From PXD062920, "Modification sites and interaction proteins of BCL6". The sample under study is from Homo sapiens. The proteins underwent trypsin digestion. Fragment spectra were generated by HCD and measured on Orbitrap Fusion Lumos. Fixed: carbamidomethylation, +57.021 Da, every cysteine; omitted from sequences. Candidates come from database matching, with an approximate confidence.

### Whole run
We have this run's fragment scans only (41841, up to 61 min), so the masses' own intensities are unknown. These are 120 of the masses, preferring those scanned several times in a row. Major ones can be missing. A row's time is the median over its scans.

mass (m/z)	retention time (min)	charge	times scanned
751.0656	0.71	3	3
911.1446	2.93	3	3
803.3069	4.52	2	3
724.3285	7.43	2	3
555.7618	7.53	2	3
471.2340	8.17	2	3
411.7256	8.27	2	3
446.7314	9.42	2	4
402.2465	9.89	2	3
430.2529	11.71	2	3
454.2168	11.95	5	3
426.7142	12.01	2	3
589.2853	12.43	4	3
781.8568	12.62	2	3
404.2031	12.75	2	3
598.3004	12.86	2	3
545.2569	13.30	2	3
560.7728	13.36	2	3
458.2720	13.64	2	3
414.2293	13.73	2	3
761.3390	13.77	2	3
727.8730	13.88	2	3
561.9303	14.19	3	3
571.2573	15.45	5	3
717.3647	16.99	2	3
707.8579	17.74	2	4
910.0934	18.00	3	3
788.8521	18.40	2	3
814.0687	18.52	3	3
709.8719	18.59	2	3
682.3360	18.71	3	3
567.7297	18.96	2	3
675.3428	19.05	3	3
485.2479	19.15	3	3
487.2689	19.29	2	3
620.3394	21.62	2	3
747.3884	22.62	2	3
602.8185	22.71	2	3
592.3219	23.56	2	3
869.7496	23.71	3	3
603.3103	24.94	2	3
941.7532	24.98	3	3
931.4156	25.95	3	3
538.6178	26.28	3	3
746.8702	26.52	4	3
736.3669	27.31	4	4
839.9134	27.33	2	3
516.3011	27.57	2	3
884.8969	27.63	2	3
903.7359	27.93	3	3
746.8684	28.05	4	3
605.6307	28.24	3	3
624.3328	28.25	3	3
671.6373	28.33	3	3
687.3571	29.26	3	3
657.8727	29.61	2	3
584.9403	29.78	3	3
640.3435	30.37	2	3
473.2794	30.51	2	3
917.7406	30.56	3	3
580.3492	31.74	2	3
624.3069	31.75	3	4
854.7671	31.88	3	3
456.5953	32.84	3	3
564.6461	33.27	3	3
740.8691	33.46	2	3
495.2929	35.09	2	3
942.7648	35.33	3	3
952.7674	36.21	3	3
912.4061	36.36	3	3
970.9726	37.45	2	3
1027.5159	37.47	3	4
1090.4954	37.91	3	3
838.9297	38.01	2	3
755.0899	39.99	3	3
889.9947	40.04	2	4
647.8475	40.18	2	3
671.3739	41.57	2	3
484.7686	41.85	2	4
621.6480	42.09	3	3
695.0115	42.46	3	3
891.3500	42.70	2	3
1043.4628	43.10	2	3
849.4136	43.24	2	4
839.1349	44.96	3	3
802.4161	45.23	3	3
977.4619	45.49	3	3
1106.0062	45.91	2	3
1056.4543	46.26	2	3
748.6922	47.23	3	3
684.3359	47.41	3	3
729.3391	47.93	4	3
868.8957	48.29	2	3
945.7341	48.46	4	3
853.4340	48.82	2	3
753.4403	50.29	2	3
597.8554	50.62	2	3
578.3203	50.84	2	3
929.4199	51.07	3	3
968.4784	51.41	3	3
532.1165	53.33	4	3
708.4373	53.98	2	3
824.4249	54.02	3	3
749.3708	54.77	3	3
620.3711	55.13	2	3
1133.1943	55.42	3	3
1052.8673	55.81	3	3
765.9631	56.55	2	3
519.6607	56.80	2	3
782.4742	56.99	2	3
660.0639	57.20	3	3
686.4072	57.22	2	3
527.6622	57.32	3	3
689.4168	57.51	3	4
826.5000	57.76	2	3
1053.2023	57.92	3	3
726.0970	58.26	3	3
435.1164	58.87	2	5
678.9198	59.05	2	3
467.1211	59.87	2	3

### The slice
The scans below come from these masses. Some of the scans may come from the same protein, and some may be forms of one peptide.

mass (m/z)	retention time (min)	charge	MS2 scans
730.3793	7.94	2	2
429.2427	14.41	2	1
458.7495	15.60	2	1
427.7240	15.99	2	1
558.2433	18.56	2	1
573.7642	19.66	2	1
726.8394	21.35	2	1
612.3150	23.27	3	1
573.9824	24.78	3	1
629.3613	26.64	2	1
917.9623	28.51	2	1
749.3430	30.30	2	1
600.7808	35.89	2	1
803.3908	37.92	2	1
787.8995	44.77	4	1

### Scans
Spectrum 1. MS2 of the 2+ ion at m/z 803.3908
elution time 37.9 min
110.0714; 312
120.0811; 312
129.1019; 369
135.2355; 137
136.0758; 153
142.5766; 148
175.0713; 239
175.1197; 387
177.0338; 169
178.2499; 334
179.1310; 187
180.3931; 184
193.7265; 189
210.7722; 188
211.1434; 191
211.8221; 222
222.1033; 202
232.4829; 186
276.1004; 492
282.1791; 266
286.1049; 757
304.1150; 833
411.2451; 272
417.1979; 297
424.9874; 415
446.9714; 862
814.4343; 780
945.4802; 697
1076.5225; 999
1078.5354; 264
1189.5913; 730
Rank 1: SSEILMMFQQVHR
Confidence: 90%
Not ruled out: n/a
From: E3 ubiquitin-protein ligase TRIM37 (TRIM37, O94972)
Ions assigned:
175.1197  y(1)
411.2451  y(3)
814.4343  y(6)
945.4802  y(7)
1076.5225  y(8)
1189.5913  y(9)
175.0713  b(2)
304.1150  b(3)
417.1979  b(4)
286.1049  b(3)-H2O
110.0714  H immonium
120.0811  F immonium

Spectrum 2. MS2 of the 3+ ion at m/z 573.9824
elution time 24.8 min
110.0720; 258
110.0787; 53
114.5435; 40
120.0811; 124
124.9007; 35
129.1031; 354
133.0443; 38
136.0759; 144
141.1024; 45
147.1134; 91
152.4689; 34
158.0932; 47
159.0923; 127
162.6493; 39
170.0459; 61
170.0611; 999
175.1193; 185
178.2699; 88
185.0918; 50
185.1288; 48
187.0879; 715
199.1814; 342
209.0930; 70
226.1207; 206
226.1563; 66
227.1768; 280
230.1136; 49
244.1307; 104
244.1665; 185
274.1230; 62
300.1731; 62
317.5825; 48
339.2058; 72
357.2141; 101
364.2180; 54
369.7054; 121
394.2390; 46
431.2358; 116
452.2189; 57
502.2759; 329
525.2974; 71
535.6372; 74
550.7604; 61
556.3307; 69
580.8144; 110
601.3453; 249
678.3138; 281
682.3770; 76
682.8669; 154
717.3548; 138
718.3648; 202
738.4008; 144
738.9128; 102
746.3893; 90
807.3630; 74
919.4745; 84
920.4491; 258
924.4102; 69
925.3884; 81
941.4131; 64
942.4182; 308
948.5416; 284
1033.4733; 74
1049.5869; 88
Rank 1: DKLWQTPLHVAAANR
Confidence: 99%
Not ruled out: n/a
From: Serine/threonine-protein phosphatase 6 regulatory ankyrin repeat subunit C (ANKRD52, Q8NB46)
Ions assigned:
175.1193  y(1)
431.2358  y(4)
502.2759  y(5)
601.3453  y(6)
738.4008  y(7)
369.7054  y(7)^2
948.5416  y(9)
1049.5869  y(10)
525.2974  y(10)^2
682.3770  y(12)^2
738.9128  y(13)^2
535.6372  y(14)^3
244.1307  b(2)
357.2141  b(3)
158.0932  y(1)-NH3
580.8144  y(11)-NH3^2
226.1207  b(2)-H2O
339.2058  b(3)-H2O
556.3307  internal KLWQ
110.0720  H immonium
159.0923  W immonium

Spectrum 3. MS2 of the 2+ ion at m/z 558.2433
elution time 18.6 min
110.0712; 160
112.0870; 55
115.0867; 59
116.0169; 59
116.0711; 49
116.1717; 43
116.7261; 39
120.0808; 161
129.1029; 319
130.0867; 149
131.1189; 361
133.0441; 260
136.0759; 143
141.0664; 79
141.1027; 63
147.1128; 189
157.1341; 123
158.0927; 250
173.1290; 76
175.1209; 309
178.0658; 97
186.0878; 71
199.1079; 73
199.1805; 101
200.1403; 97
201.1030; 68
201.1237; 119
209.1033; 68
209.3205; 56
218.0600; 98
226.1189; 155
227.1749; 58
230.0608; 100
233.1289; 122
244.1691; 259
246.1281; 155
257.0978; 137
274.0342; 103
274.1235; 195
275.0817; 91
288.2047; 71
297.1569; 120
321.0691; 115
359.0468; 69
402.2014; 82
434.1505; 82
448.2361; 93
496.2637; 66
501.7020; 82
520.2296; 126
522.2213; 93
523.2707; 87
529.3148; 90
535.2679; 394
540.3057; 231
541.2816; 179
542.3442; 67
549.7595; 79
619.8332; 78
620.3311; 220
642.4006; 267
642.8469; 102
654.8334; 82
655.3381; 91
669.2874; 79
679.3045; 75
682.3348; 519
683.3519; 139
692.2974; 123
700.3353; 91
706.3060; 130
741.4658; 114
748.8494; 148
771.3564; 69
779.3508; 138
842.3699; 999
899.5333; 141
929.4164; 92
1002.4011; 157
Rank 1: LCCFSCIR
Confidence: 99%
Not ruled out: n/a
From: E3 ubiquitin-protein ligase TRIM37 (TRIM37, O94972)
Ions assigned:
175.1209  y(1)
288.2047  y(2)
448.2361  y(3)
535.2679  y(4)
682.3348  y(5)
842.3699  y(6)
1002.4011  y(7)
501.7020  y(7)^2
274.1235  b(2)
434.1505  b(3)
158.0927  y(1)-NH3
246.1281  a(2)
112.0870  R-NH3 immonium
120.0808  F immonium
133.0441  C(cam) immonium
Apparently also in the isolation window: GCGTVLLSGPR (2+, m/z 558.79): b(2) 218.0600, b(3) 275.0817, y(5) 529.3148, y(6) 642.4006, y(7) 741.4658, y(9) 899.5333

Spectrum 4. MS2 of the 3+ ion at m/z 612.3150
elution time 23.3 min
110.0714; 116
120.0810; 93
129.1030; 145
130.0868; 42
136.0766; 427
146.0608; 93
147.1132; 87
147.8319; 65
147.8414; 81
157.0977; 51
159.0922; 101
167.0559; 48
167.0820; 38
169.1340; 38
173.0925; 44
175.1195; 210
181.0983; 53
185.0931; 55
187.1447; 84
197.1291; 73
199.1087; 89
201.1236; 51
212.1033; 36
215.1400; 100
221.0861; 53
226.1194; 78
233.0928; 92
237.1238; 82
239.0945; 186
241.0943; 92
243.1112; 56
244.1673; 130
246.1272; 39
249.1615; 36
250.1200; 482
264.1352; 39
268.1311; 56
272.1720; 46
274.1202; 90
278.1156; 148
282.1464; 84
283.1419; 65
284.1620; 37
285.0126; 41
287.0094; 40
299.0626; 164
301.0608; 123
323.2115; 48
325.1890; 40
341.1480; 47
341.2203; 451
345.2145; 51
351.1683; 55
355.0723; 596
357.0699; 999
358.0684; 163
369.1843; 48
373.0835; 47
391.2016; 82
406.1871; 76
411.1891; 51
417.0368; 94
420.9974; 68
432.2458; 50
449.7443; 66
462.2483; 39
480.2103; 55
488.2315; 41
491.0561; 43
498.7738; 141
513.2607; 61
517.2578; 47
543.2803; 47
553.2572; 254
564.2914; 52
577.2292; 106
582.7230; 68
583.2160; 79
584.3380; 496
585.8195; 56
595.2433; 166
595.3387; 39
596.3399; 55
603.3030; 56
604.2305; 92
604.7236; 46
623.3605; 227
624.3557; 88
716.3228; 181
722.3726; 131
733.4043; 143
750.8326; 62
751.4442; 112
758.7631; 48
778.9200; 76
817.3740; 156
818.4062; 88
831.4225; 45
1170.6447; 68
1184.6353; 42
Rank 1: DYLSWYQQKPGQPPK
Confidence: 90%
Not ruled out: n/a
Ions assigned:
147.1132  y(1)
244.1673  y(2)
341.2203  y(3)
623.3605  y(6)
751.4442  y(7)
1170.6447  y(10)
585.8195  y(10)^2
722.3726  y(12)^2
778.9200  y(13)^2
129.1030  y(1)-H2O
130.0868  y(1)-NH3
323.2115  y(3)-H2O
136.0766  Y immonium
159.0922  W immonium

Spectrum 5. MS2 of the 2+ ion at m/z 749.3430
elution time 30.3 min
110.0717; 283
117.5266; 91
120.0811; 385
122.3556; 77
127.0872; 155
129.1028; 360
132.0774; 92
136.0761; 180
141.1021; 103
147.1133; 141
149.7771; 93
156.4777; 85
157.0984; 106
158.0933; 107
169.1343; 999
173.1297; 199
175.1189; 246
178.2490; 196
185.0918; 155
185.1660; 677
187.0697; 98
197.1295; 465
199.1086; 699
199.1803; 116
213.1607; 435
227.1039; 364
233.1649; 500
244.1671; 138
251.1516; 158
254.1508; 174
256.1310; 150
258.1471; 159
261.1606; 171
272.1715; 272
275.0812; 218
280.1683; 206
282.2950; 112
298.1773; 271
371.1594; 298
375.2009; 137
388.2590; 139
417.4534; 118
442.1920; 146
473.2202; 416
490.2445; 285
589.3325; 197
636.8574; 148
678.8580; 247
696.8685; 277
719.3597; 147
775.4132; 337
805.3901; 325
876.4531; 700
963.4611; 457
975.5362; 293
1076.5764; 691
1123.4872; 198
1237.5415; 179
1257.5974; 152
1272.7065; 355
Rank 1: FINM(+15.99)NGLMADPMK
Confidence: 70%
Not ruled out: FINMNGLM(+15.99)ADPMK (prob. 10%); FINMNGLMADPM(+15.99)K (prob. 5%)
The doubt is over which residue is modified.
From: Nuclear receptor corepressor 2 (NCOR2, Q9Y618)
Ions assigned, assuming the first:
147.1133  y(1)
805.3901  y(7)
1237.5415  y(11)
261.1606  b(2)
375.2009  b(3)
1123.4872  b(10)
129.1028  y(1)-H2O
233.1649  a(2)
120.0811  F immonium

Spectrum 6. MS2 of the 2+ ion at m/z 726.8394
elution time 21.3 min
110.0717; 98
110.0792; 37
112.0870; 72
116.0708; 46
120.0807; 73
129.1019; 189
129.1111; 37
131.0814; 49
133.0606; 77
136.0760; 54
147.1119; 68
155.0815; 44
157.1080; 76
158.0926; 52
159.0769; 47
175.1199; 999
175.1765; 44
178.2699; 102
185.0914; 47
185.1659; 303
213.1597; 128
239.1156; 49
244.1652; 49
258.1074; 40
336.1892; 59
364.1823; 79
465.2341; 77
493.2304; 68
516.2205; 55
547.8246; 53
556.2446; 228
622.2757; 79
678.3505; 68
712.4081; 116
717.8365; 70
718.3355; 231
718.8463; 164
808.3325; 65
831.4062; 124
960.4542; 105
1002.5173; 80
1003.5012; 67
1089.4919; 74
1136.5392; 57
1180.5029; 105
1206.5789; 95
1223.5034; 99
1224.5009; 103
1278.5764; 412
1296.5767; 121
Rank 1: VIEEEWQQVDR plus a sodium ion in place of a proton (+21.982 Da), site not determined
Confidence: 90%
Not ruled out: n/a
From: Lamina-associated polypeptide 2, isoform alpha (TMPO, P42166)
Ions assigned:
175.1199  y(1)
831.4062  y(6)
960.4542  y(7)
1089.4919  y(8)
213.1597  b(2)
364.1823  b(3)
493.2304  b(4)
622.2757  b(5)
1278.5764  b(10)
157.1080  y(1)-H2O
158.0926  y(1)-NH3
1223.5034  y(9)-NH3
185.1659  a(2)
336.1892  a(3)
465.2341  a(4)
717.8365  parent-H2O^2
718.3355  parent-NH3^2
112.0870  R-NH3 immonium
1224.5009  y(9)-NH3 13C

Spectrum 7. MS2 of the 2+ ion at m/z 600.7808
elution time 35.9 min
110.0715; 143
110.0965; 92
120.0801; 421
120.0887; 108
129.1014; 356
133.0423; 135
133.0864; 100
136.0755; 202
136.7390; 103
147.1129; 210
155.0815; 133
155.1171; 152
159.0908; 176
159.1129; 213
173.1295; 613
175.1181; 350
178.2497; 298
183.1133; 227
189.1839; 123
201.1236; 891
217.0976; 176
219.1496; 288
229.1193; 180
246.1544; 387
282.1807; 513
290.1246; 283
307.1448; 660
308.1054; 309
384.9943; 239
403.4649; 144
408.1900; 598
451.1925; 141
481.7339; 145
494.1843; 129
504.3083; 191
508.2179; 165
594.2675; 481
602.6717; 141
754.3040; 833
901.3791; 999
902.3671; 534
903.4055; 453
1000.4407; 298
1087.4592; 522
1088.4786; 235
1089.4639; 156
Rank 1: LSVFCWTCK
Confidence: 99%
Not ruled out: n/a
From: E3 ubiquitin-protein ligase TRIM37 (TRIM37, O94972)
Ions assigned:
147.1129  y(1)
307.1448  y(2)
408.1900  y(3)
594.2675  y(4)
754.3040  y(5)
901.3791  y(6)
451.1925  y(6)^2
1000.4407  y(7)
1087.4592  y(8)
201.1236  b(2)
129.1014  y(1)-H2O
183.1133  b(2)-H2O
282.1807  b(3)-H2O
173.1295  a(2)
308.1054  internal FC
494.1843  internal FCW
120.0801  F immonium
133.0423  C(cam) immonium
159.0908  W immonium

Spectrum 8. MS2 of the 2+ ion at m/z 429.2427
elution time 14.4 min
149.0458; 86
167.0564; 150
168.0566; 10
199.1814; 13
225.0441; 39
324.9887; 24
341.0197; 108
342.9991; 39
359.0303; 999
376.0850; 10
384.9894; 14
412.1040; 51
Rank 1: LIYYASK
Confidence: 60%
Not ruled out: n/a
From: Maestro heat-like repeat-containing protein family member 2B (MROH2B, Q7Z745), if the peptide is right
Ions assigned:
199.1814  a(2)

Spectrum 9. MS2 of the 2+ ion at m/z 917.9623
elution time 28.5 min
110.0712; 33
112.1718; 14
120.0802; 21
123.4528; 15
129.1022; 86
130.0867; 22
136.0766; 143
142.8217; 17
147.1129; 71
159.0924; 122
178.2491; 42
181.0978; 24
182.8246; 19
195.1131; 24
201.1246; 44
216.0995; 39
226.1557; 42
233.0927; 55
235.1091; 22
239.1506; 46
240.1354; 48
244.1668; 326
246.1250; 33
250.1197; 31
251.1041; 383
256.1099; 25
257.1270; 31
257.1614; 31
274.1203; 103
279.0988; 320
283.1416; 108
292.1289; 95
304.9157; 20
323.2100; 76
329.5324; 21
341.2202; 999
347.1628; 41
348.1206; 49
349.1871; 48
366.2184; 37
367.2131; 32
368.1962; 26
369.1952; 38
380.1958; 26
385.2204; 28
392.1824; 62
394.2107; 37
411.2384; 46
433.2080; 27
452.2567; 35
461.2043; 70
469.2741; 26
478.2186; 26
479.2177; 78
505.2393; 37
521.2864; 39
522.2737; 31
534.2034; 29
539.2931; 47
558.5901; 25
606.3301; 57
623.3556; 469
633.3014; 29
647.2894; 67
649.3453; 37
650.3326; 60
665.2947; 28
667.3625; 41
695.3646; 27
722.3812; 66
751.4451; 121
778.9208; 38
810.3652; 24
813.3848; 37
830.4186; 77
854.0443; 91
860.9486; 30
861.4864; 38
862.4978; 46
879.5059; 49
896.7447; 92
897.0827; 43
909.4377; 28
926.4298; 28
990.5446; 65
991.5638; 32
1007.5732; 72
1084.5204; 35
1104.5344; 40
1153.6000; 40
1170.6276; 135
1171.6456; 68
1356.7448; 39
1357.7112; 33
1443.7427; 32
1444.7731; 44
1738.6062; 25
The same neutral mass as scan 4, in a different charge state, but 5 min later. The peaks in common include that scan's y(1), y(2), y(3), y(6), y(7), y(10), y(12)^2 and y(13)^2.
Rank 1: DYLSWYQQKPGQPPK
Confidence: 99%
Not ruled out: n/a
Ions assigned:
147.1129  y(1)
244.1668  y(2)
341.2202  y(3)
469.2741  y(4)
623.3556  y(6)
751.4451  y(7)
879.5059  y(8)
1007.5732  y(9)
1170.6276  y(10)
1443.7427  y(12)
722.3812  y(12)^2
778.9208  y(13)^2
279.0988  b(2)
392.1824  b(3)
479.2177  b(4)
665.2947  b(5)
129.1022  y(1)-H2O
130.0867  y(1)-NH3
226.1557  y(2)-H2O
323.2100  y(3)-H2O
452.2567  y(4)-NH3
606.3301  y(6)-NH3
990.5446  y(9)-NH3
1153.6000  y(10)-NH3
461.2043  b(4)-H2O
647.2894  b(5)-H2O
251.1041  a(2)
909.4377  parent-NH3^2
195.1131  internal PP
201.1246  internal LS
246.1250  internal SW-CO
256.1099  internal SW-H2O
257.1270  internal QQ
257.1614  internal QK
274.1203  internal SW
283.1416  internal PGQ
292.1289  internal YQ
380.1958  internal PGQP
385.2204  internal QQK
411.2384  internal QKPG
136.0766  Y immonium
159.0924  W immonium

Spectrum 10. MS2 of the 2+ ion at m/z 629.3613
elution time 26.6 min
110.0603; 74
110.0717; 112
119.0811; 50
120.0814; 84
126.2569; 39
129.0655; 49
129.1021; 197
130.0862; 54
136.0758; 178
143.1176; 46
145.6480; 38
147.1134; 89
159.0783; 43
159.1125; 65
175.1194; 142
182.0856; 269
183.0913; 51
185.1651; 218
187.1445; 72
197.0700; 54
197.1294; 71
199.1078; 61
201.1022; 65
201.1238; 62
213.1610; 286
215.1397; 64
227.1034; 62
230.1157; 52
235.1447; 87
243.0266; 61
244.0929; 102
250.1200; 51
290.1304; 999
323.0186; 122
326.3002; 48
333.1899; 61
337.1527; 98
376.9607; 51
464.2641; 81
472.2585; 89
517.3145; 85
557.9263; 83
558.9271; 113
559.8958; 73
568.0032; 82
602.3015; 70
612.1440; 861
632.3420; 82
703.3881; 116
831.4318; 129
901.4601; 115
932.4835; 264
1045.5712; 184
Rank 1: VLLTQADALASR
Confidence: 99%
Not ruled out: n/a
From: LON peptidase N-terminal domain and RING finger protein 3 (LONRF3, Q496Y0)
Ions assigned:
175.1194  y(1)
333.1899  y(3)
517.3145  y(5)
632.3420  y(6)
703.3881  y(7)
831.4318  y(8)
932.4835  y(9)
1045.5712  y(10)
213.1610  b(2)
185.1651  a(2)

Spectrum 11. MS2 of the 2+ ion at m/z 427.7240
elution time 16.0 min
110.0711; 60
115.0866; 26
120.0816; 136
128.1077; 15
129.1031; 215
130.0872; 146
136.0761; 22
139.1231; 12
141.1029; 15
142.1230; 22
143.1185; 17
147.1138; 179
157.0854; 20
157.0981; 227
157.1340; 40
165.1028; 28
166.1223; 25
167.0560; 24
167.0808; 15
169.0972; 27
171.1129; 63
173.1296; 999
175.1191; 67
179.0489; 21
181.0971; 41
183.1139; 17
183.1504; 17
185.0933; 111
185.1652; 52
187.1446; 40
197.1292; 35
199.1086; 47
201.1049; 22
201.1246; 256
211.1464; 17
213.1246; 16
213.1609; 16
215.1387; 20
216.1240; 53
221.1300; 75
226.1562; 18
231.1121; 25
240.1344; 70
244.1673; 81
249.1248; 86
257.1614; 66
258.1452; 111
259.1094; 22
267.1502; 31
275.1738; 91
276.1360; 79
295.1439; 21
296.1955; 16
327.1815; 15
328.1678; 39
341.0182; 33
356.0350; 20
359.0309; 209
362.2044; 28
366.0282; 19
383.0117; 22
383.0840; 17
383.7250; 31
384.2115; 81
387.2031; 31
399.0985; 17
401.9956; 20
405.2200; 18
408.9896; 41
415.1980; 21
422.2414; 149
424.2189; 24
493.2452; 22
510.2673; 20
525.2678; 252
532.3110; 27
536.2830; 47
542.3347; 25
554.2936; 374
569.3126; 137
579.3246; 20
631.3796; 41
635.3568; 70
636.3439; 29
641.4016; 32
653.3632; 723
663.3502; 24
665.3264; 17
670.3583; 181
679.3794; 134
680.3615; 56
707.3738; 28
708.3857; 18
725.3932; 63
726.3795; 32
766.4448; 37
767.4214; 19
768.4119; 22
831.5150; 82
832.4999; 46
Rank 1: SPTFFQK
Confidence: 99%
Not ruled out: n/a
From: E3 ubiquitin-protein ligase TRIM37 (TRIM37, O94972)
Ions assigned:
147.1138  y(1)
275.1738  y(2)
422.2414  y(3)
569.3126  y(4)
670.3583  y(5)
767.4214  y(6)
384.2115  y(6)^2
185.0933  b(2)
129.1031  y(1)-H2O
130.0872  y(1)-NH3
257.1614  y(2)-H2O
405.2200  y(3)-NH3
167.0808  b(2)-H2O
415.1980  b(4)-H2O
157.0981  a(2)
258.1452  a(3)
493.2452  internal PTFF
120.0816  F immonium

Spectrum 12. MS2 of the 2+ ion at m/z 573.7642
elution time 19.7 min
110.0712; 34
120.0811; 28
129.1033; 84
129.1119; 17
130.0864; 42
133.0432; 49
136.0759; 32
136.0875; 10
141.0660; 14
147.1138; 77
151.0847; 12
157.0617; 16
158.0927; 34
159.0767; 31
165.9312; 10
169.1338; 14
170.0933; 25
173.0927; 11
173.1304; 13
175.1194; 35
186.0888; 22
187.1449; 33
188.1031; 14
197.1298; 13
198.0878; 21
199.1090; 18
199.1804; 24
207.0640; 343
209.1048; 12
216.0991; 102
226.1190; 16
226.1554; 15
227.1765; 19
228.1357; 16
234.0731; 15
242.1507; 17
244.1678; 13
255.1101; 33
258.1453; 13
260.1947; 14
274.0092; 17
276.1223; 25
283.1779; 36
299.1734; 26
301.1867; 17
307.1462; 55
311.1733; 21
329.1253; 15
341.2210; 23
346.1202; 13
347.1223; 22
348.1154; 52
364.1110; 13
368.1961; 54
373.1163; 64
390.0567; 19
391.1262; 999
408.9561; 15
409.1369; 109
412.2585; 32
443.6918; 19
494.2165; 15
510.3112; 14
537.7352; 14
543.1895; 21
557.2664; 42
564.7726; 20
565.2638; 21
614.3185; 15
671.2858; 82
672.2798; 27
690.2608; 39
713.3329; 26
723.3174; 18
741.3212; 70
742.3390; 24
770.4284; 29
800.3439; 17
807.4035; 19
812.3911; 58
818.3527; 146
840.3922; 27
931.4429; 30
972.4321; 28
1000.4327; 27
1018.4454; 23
Rank 1: GGTLFGGEVCK + a sodium ion in place of a proton (+21.982 Da) (site open)
Confidence: 90%
Not ruled out: n/a
From: Lamina-associated polypeptide 2, isoform alpha (TMPO, P42166)
Ions assigned:
147.1138  y(1)
307.1462  y(2)
671.2858  y(6)
818.3527  y(7)
931.4429  y(8)
216.0991  b(3)
741.3212  b(8)
840.3922  b(9)
1000.4327  b(10)
129.1033  y(1)-H2O
130.0864  y(1)-NH3
800.3439  y(7)-H2O
198.0878  b(3)-H2O
311.1733  b(4)-H2O
723.3174  b(8)-H2O
188.1031  a(3)
713.3329  a(8)
972.4321  a(10)
120.0811  F immonium
133.0432  C(cam) immonium

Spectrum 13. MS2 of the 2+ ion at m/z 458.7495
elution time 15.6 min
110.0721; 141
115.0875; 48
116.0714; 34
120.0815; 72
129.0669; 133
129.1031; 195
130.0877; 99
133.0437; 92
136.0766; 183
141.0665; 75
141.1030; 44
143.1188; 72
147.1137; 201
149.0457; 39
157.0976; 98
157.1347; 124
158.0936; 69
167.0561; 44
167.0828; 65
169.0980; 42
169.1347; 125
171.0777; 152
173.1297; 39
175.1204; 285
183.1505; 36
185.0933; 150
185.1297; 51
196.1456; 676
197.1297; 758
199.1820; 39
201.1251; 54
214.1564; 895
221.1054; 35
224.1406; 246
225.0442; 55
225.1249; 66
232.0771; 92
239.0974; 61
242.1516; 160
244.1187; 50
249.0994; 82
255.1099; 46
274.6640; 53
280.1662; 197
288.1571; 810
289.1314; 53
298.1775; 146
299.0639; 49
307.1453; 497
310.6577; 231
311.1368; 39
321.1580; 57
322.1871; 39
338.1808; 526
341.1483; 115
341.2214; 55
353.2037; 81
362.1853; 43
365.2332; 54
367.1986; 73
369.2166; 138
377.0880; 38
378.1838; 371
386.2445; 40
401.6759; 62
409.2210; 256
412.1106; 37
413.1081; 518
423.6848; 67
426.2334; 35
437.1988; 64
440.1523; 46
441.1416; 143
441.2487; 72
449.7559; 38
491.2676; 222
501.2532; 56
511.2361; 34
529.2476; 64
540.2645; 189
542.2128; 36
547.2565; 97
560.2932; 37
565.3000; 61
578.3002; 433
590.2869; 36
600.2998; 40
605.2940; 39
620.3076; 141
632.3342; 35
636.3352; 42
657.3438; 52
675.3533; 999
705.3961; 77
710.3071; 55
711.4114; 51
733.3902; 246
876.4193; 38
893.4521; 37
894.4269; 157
Rank 1: QLPSLACK
Confidence: 99%
Not ruled out: n/a
From: Lamina-associated polypeptide 2, isoform alpha (TMPO, P42166)
Ions assigned:
147.1137  y(1)
307.1453  y(2)
378.1838  y(3)
491.2676  y(4)
578.3002  y(5)
675.3533  y(6)
338.1808  y(6)^2
242.1516  b(2)
426.2334  b(4)
129.1031  y(1)-H2O
130.0877  y(1)-NH3
560.2932  y(5)-H2O
657.3438  y(6)-H2O
224.1406  b(2)-H2O
225.1249  b(2)-NH3
214.1564  a(2)
280.1662  internal LPS-H2O
298.1775  internal LPS
369.2166  internal PSLA
529.2476  internal PSLAC
133.0437  C(cam) immonium

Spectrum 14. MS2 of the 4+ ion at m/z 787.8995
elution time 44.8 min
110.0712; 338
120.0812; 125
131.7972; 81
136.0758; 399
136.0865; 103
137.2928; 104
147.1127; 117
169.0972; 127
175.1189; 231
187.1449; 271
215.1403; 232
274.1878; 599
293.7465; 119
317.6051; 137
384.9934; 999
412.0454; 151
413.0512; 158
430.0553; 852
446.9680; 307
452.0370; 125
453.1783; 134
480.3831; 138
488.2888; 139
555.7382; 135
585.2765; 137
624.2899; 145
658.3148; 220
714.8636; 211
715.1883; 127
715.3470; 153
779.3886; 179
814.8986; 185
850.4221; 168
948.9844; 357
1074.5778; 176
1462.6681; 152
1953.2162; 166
Rank 1: SRDQHWYITQLEAAQTSYIQQINNLK
Confidence: 90%
Not ruled out: n/a
From: E3 ubiquitin-protein ligase TRIM37 (TRIM37, O94972)
Ions assigned:
147.1127  y(1)
488.2888  y(4)
624.2899  b(5)
658.3148  b(10)^2
714.8636  b(11)^2
779.3886  b(12)^2
814.8986  b(13)^2
850.4221  b(14)^2
585.2765  b(9)-H2O^2
110.0712  H immonium
136.0758  Y immonium

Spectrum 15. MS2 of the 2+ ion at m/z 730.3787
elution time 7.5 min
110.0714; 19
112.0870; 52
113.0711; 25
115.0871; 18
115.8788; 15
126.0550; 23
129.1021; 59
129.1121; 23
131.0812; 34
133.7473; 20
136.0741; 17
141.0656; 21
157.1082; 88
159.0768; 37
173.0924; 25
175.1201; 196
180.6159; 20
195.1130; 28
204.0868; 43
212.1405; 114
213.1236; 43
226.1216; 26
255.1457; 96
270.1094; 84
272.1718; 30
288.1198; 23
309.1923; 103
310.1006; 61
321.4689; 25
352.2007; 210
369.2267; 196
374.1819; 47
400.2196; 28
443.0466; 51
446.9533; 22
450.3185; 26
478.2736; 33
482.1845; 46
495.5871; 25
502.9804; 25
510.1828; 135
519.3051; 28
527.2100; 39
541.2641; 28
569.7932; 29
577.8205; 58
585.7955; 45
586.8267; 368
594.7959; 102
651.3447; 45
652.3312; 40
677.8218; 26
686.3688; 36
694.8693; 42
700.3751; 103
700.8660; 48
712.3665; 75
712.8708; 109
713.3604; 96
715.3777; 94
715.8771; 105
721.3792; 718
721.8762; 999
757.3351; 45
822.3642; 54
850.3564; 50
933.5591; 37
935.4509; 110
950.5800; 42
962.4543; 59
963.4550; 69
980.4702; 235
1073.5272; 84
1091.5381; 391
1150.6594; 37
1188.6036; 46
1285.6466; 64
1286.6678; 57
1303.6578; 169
Rank 1: RPPDDPWARPPR
Confidence: 90%
Not ruled out: n/a
From: Probable ribonuclease ZC3H12D (ZC3H12D, A2A288)
Ions assigned:
175.1201  y(1)
272.1718  y(2)
369.2267  y(3)
1303.6578  y(11)
652.3312  y(11)^2
935.4509  b(8)
1091.5381  b(9)
1188.6036  b(10)
594.7959  b(10)^2
1285.6466  b(11)
157.1082  y(1)-H2O
255.1457  y(2)-NH3
352.2007  y(3)-NH3
1073.5272  b(9)-H2O
585.7955  b(10)-H2O^2
129.1121  a(1)
721.3792  parent-H2O^2
721.8762  parent-NH3^2
195.1130  internal PP
112.0870  R-NH3 immonium

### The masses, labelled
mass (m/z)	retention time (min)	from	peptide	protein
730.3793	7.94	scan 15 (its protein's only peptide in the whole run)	RPPDDPWARPPR	ZC3H12D (rests on one peptide)
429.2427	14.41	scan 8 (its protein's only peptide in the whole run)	LIYYASK (uncertain)	MROH2B, if the peptide is right (rests on one peptide)
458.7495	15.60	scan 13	QLPSLACK	TMPO
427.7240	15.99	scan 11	SPTFFQK	TRIM37
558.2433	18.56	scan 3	LCCFSCIR	TRIM37
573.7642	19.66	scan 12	GGTLFGGEVCK with a sodium ion in place of a proton (+21.982 Da); the site is not settled	TMPO
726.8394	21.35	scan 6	VIEEEWQQVDR, carrying a sodium ion in place of a proton (+21.982 Da) at an undetermined site	TMPO
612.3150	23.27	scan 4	DYLSWYQQKPGQPPK	-
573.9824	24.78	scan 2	DKLWQTPLHVAAANR	ANKRD52
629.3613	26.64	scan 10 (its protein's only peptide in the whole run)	VLLTQADALASR	LONRF3 (rests on one peptide)
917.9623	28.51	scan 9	DYLSWYQQKPGQPPK	-
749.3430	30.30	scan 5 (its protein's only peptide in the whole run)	FINM(+15.99)NGLMADPMK (site uncertain)	NCOR2 (rests on one peptide)
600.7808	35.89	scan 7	LSVFCWTCK	TRIM37
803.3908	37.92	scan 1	SSEILMMFQQVHR	TRIM37
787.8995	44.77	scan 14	SRDQHWYITQLEAAQTSYIQQINNLK	TRIM37

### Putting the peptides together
- Scans 1, 3, 7, 11 and 14: 5 peptides of E3 ubiquitin-protein ligase TRIM37 (TRIM37, O94972). These scans cover residues 34-41, 102-110, 241-253 and 405-437 of its 964 residues.
- Scans 6, 12 and 13: 3 peptides of Lamina-associated polypeptide 2, isoform alpha (TMPO, P42166). These scans cover residues 501-519 and 675-685 of its 694 residues.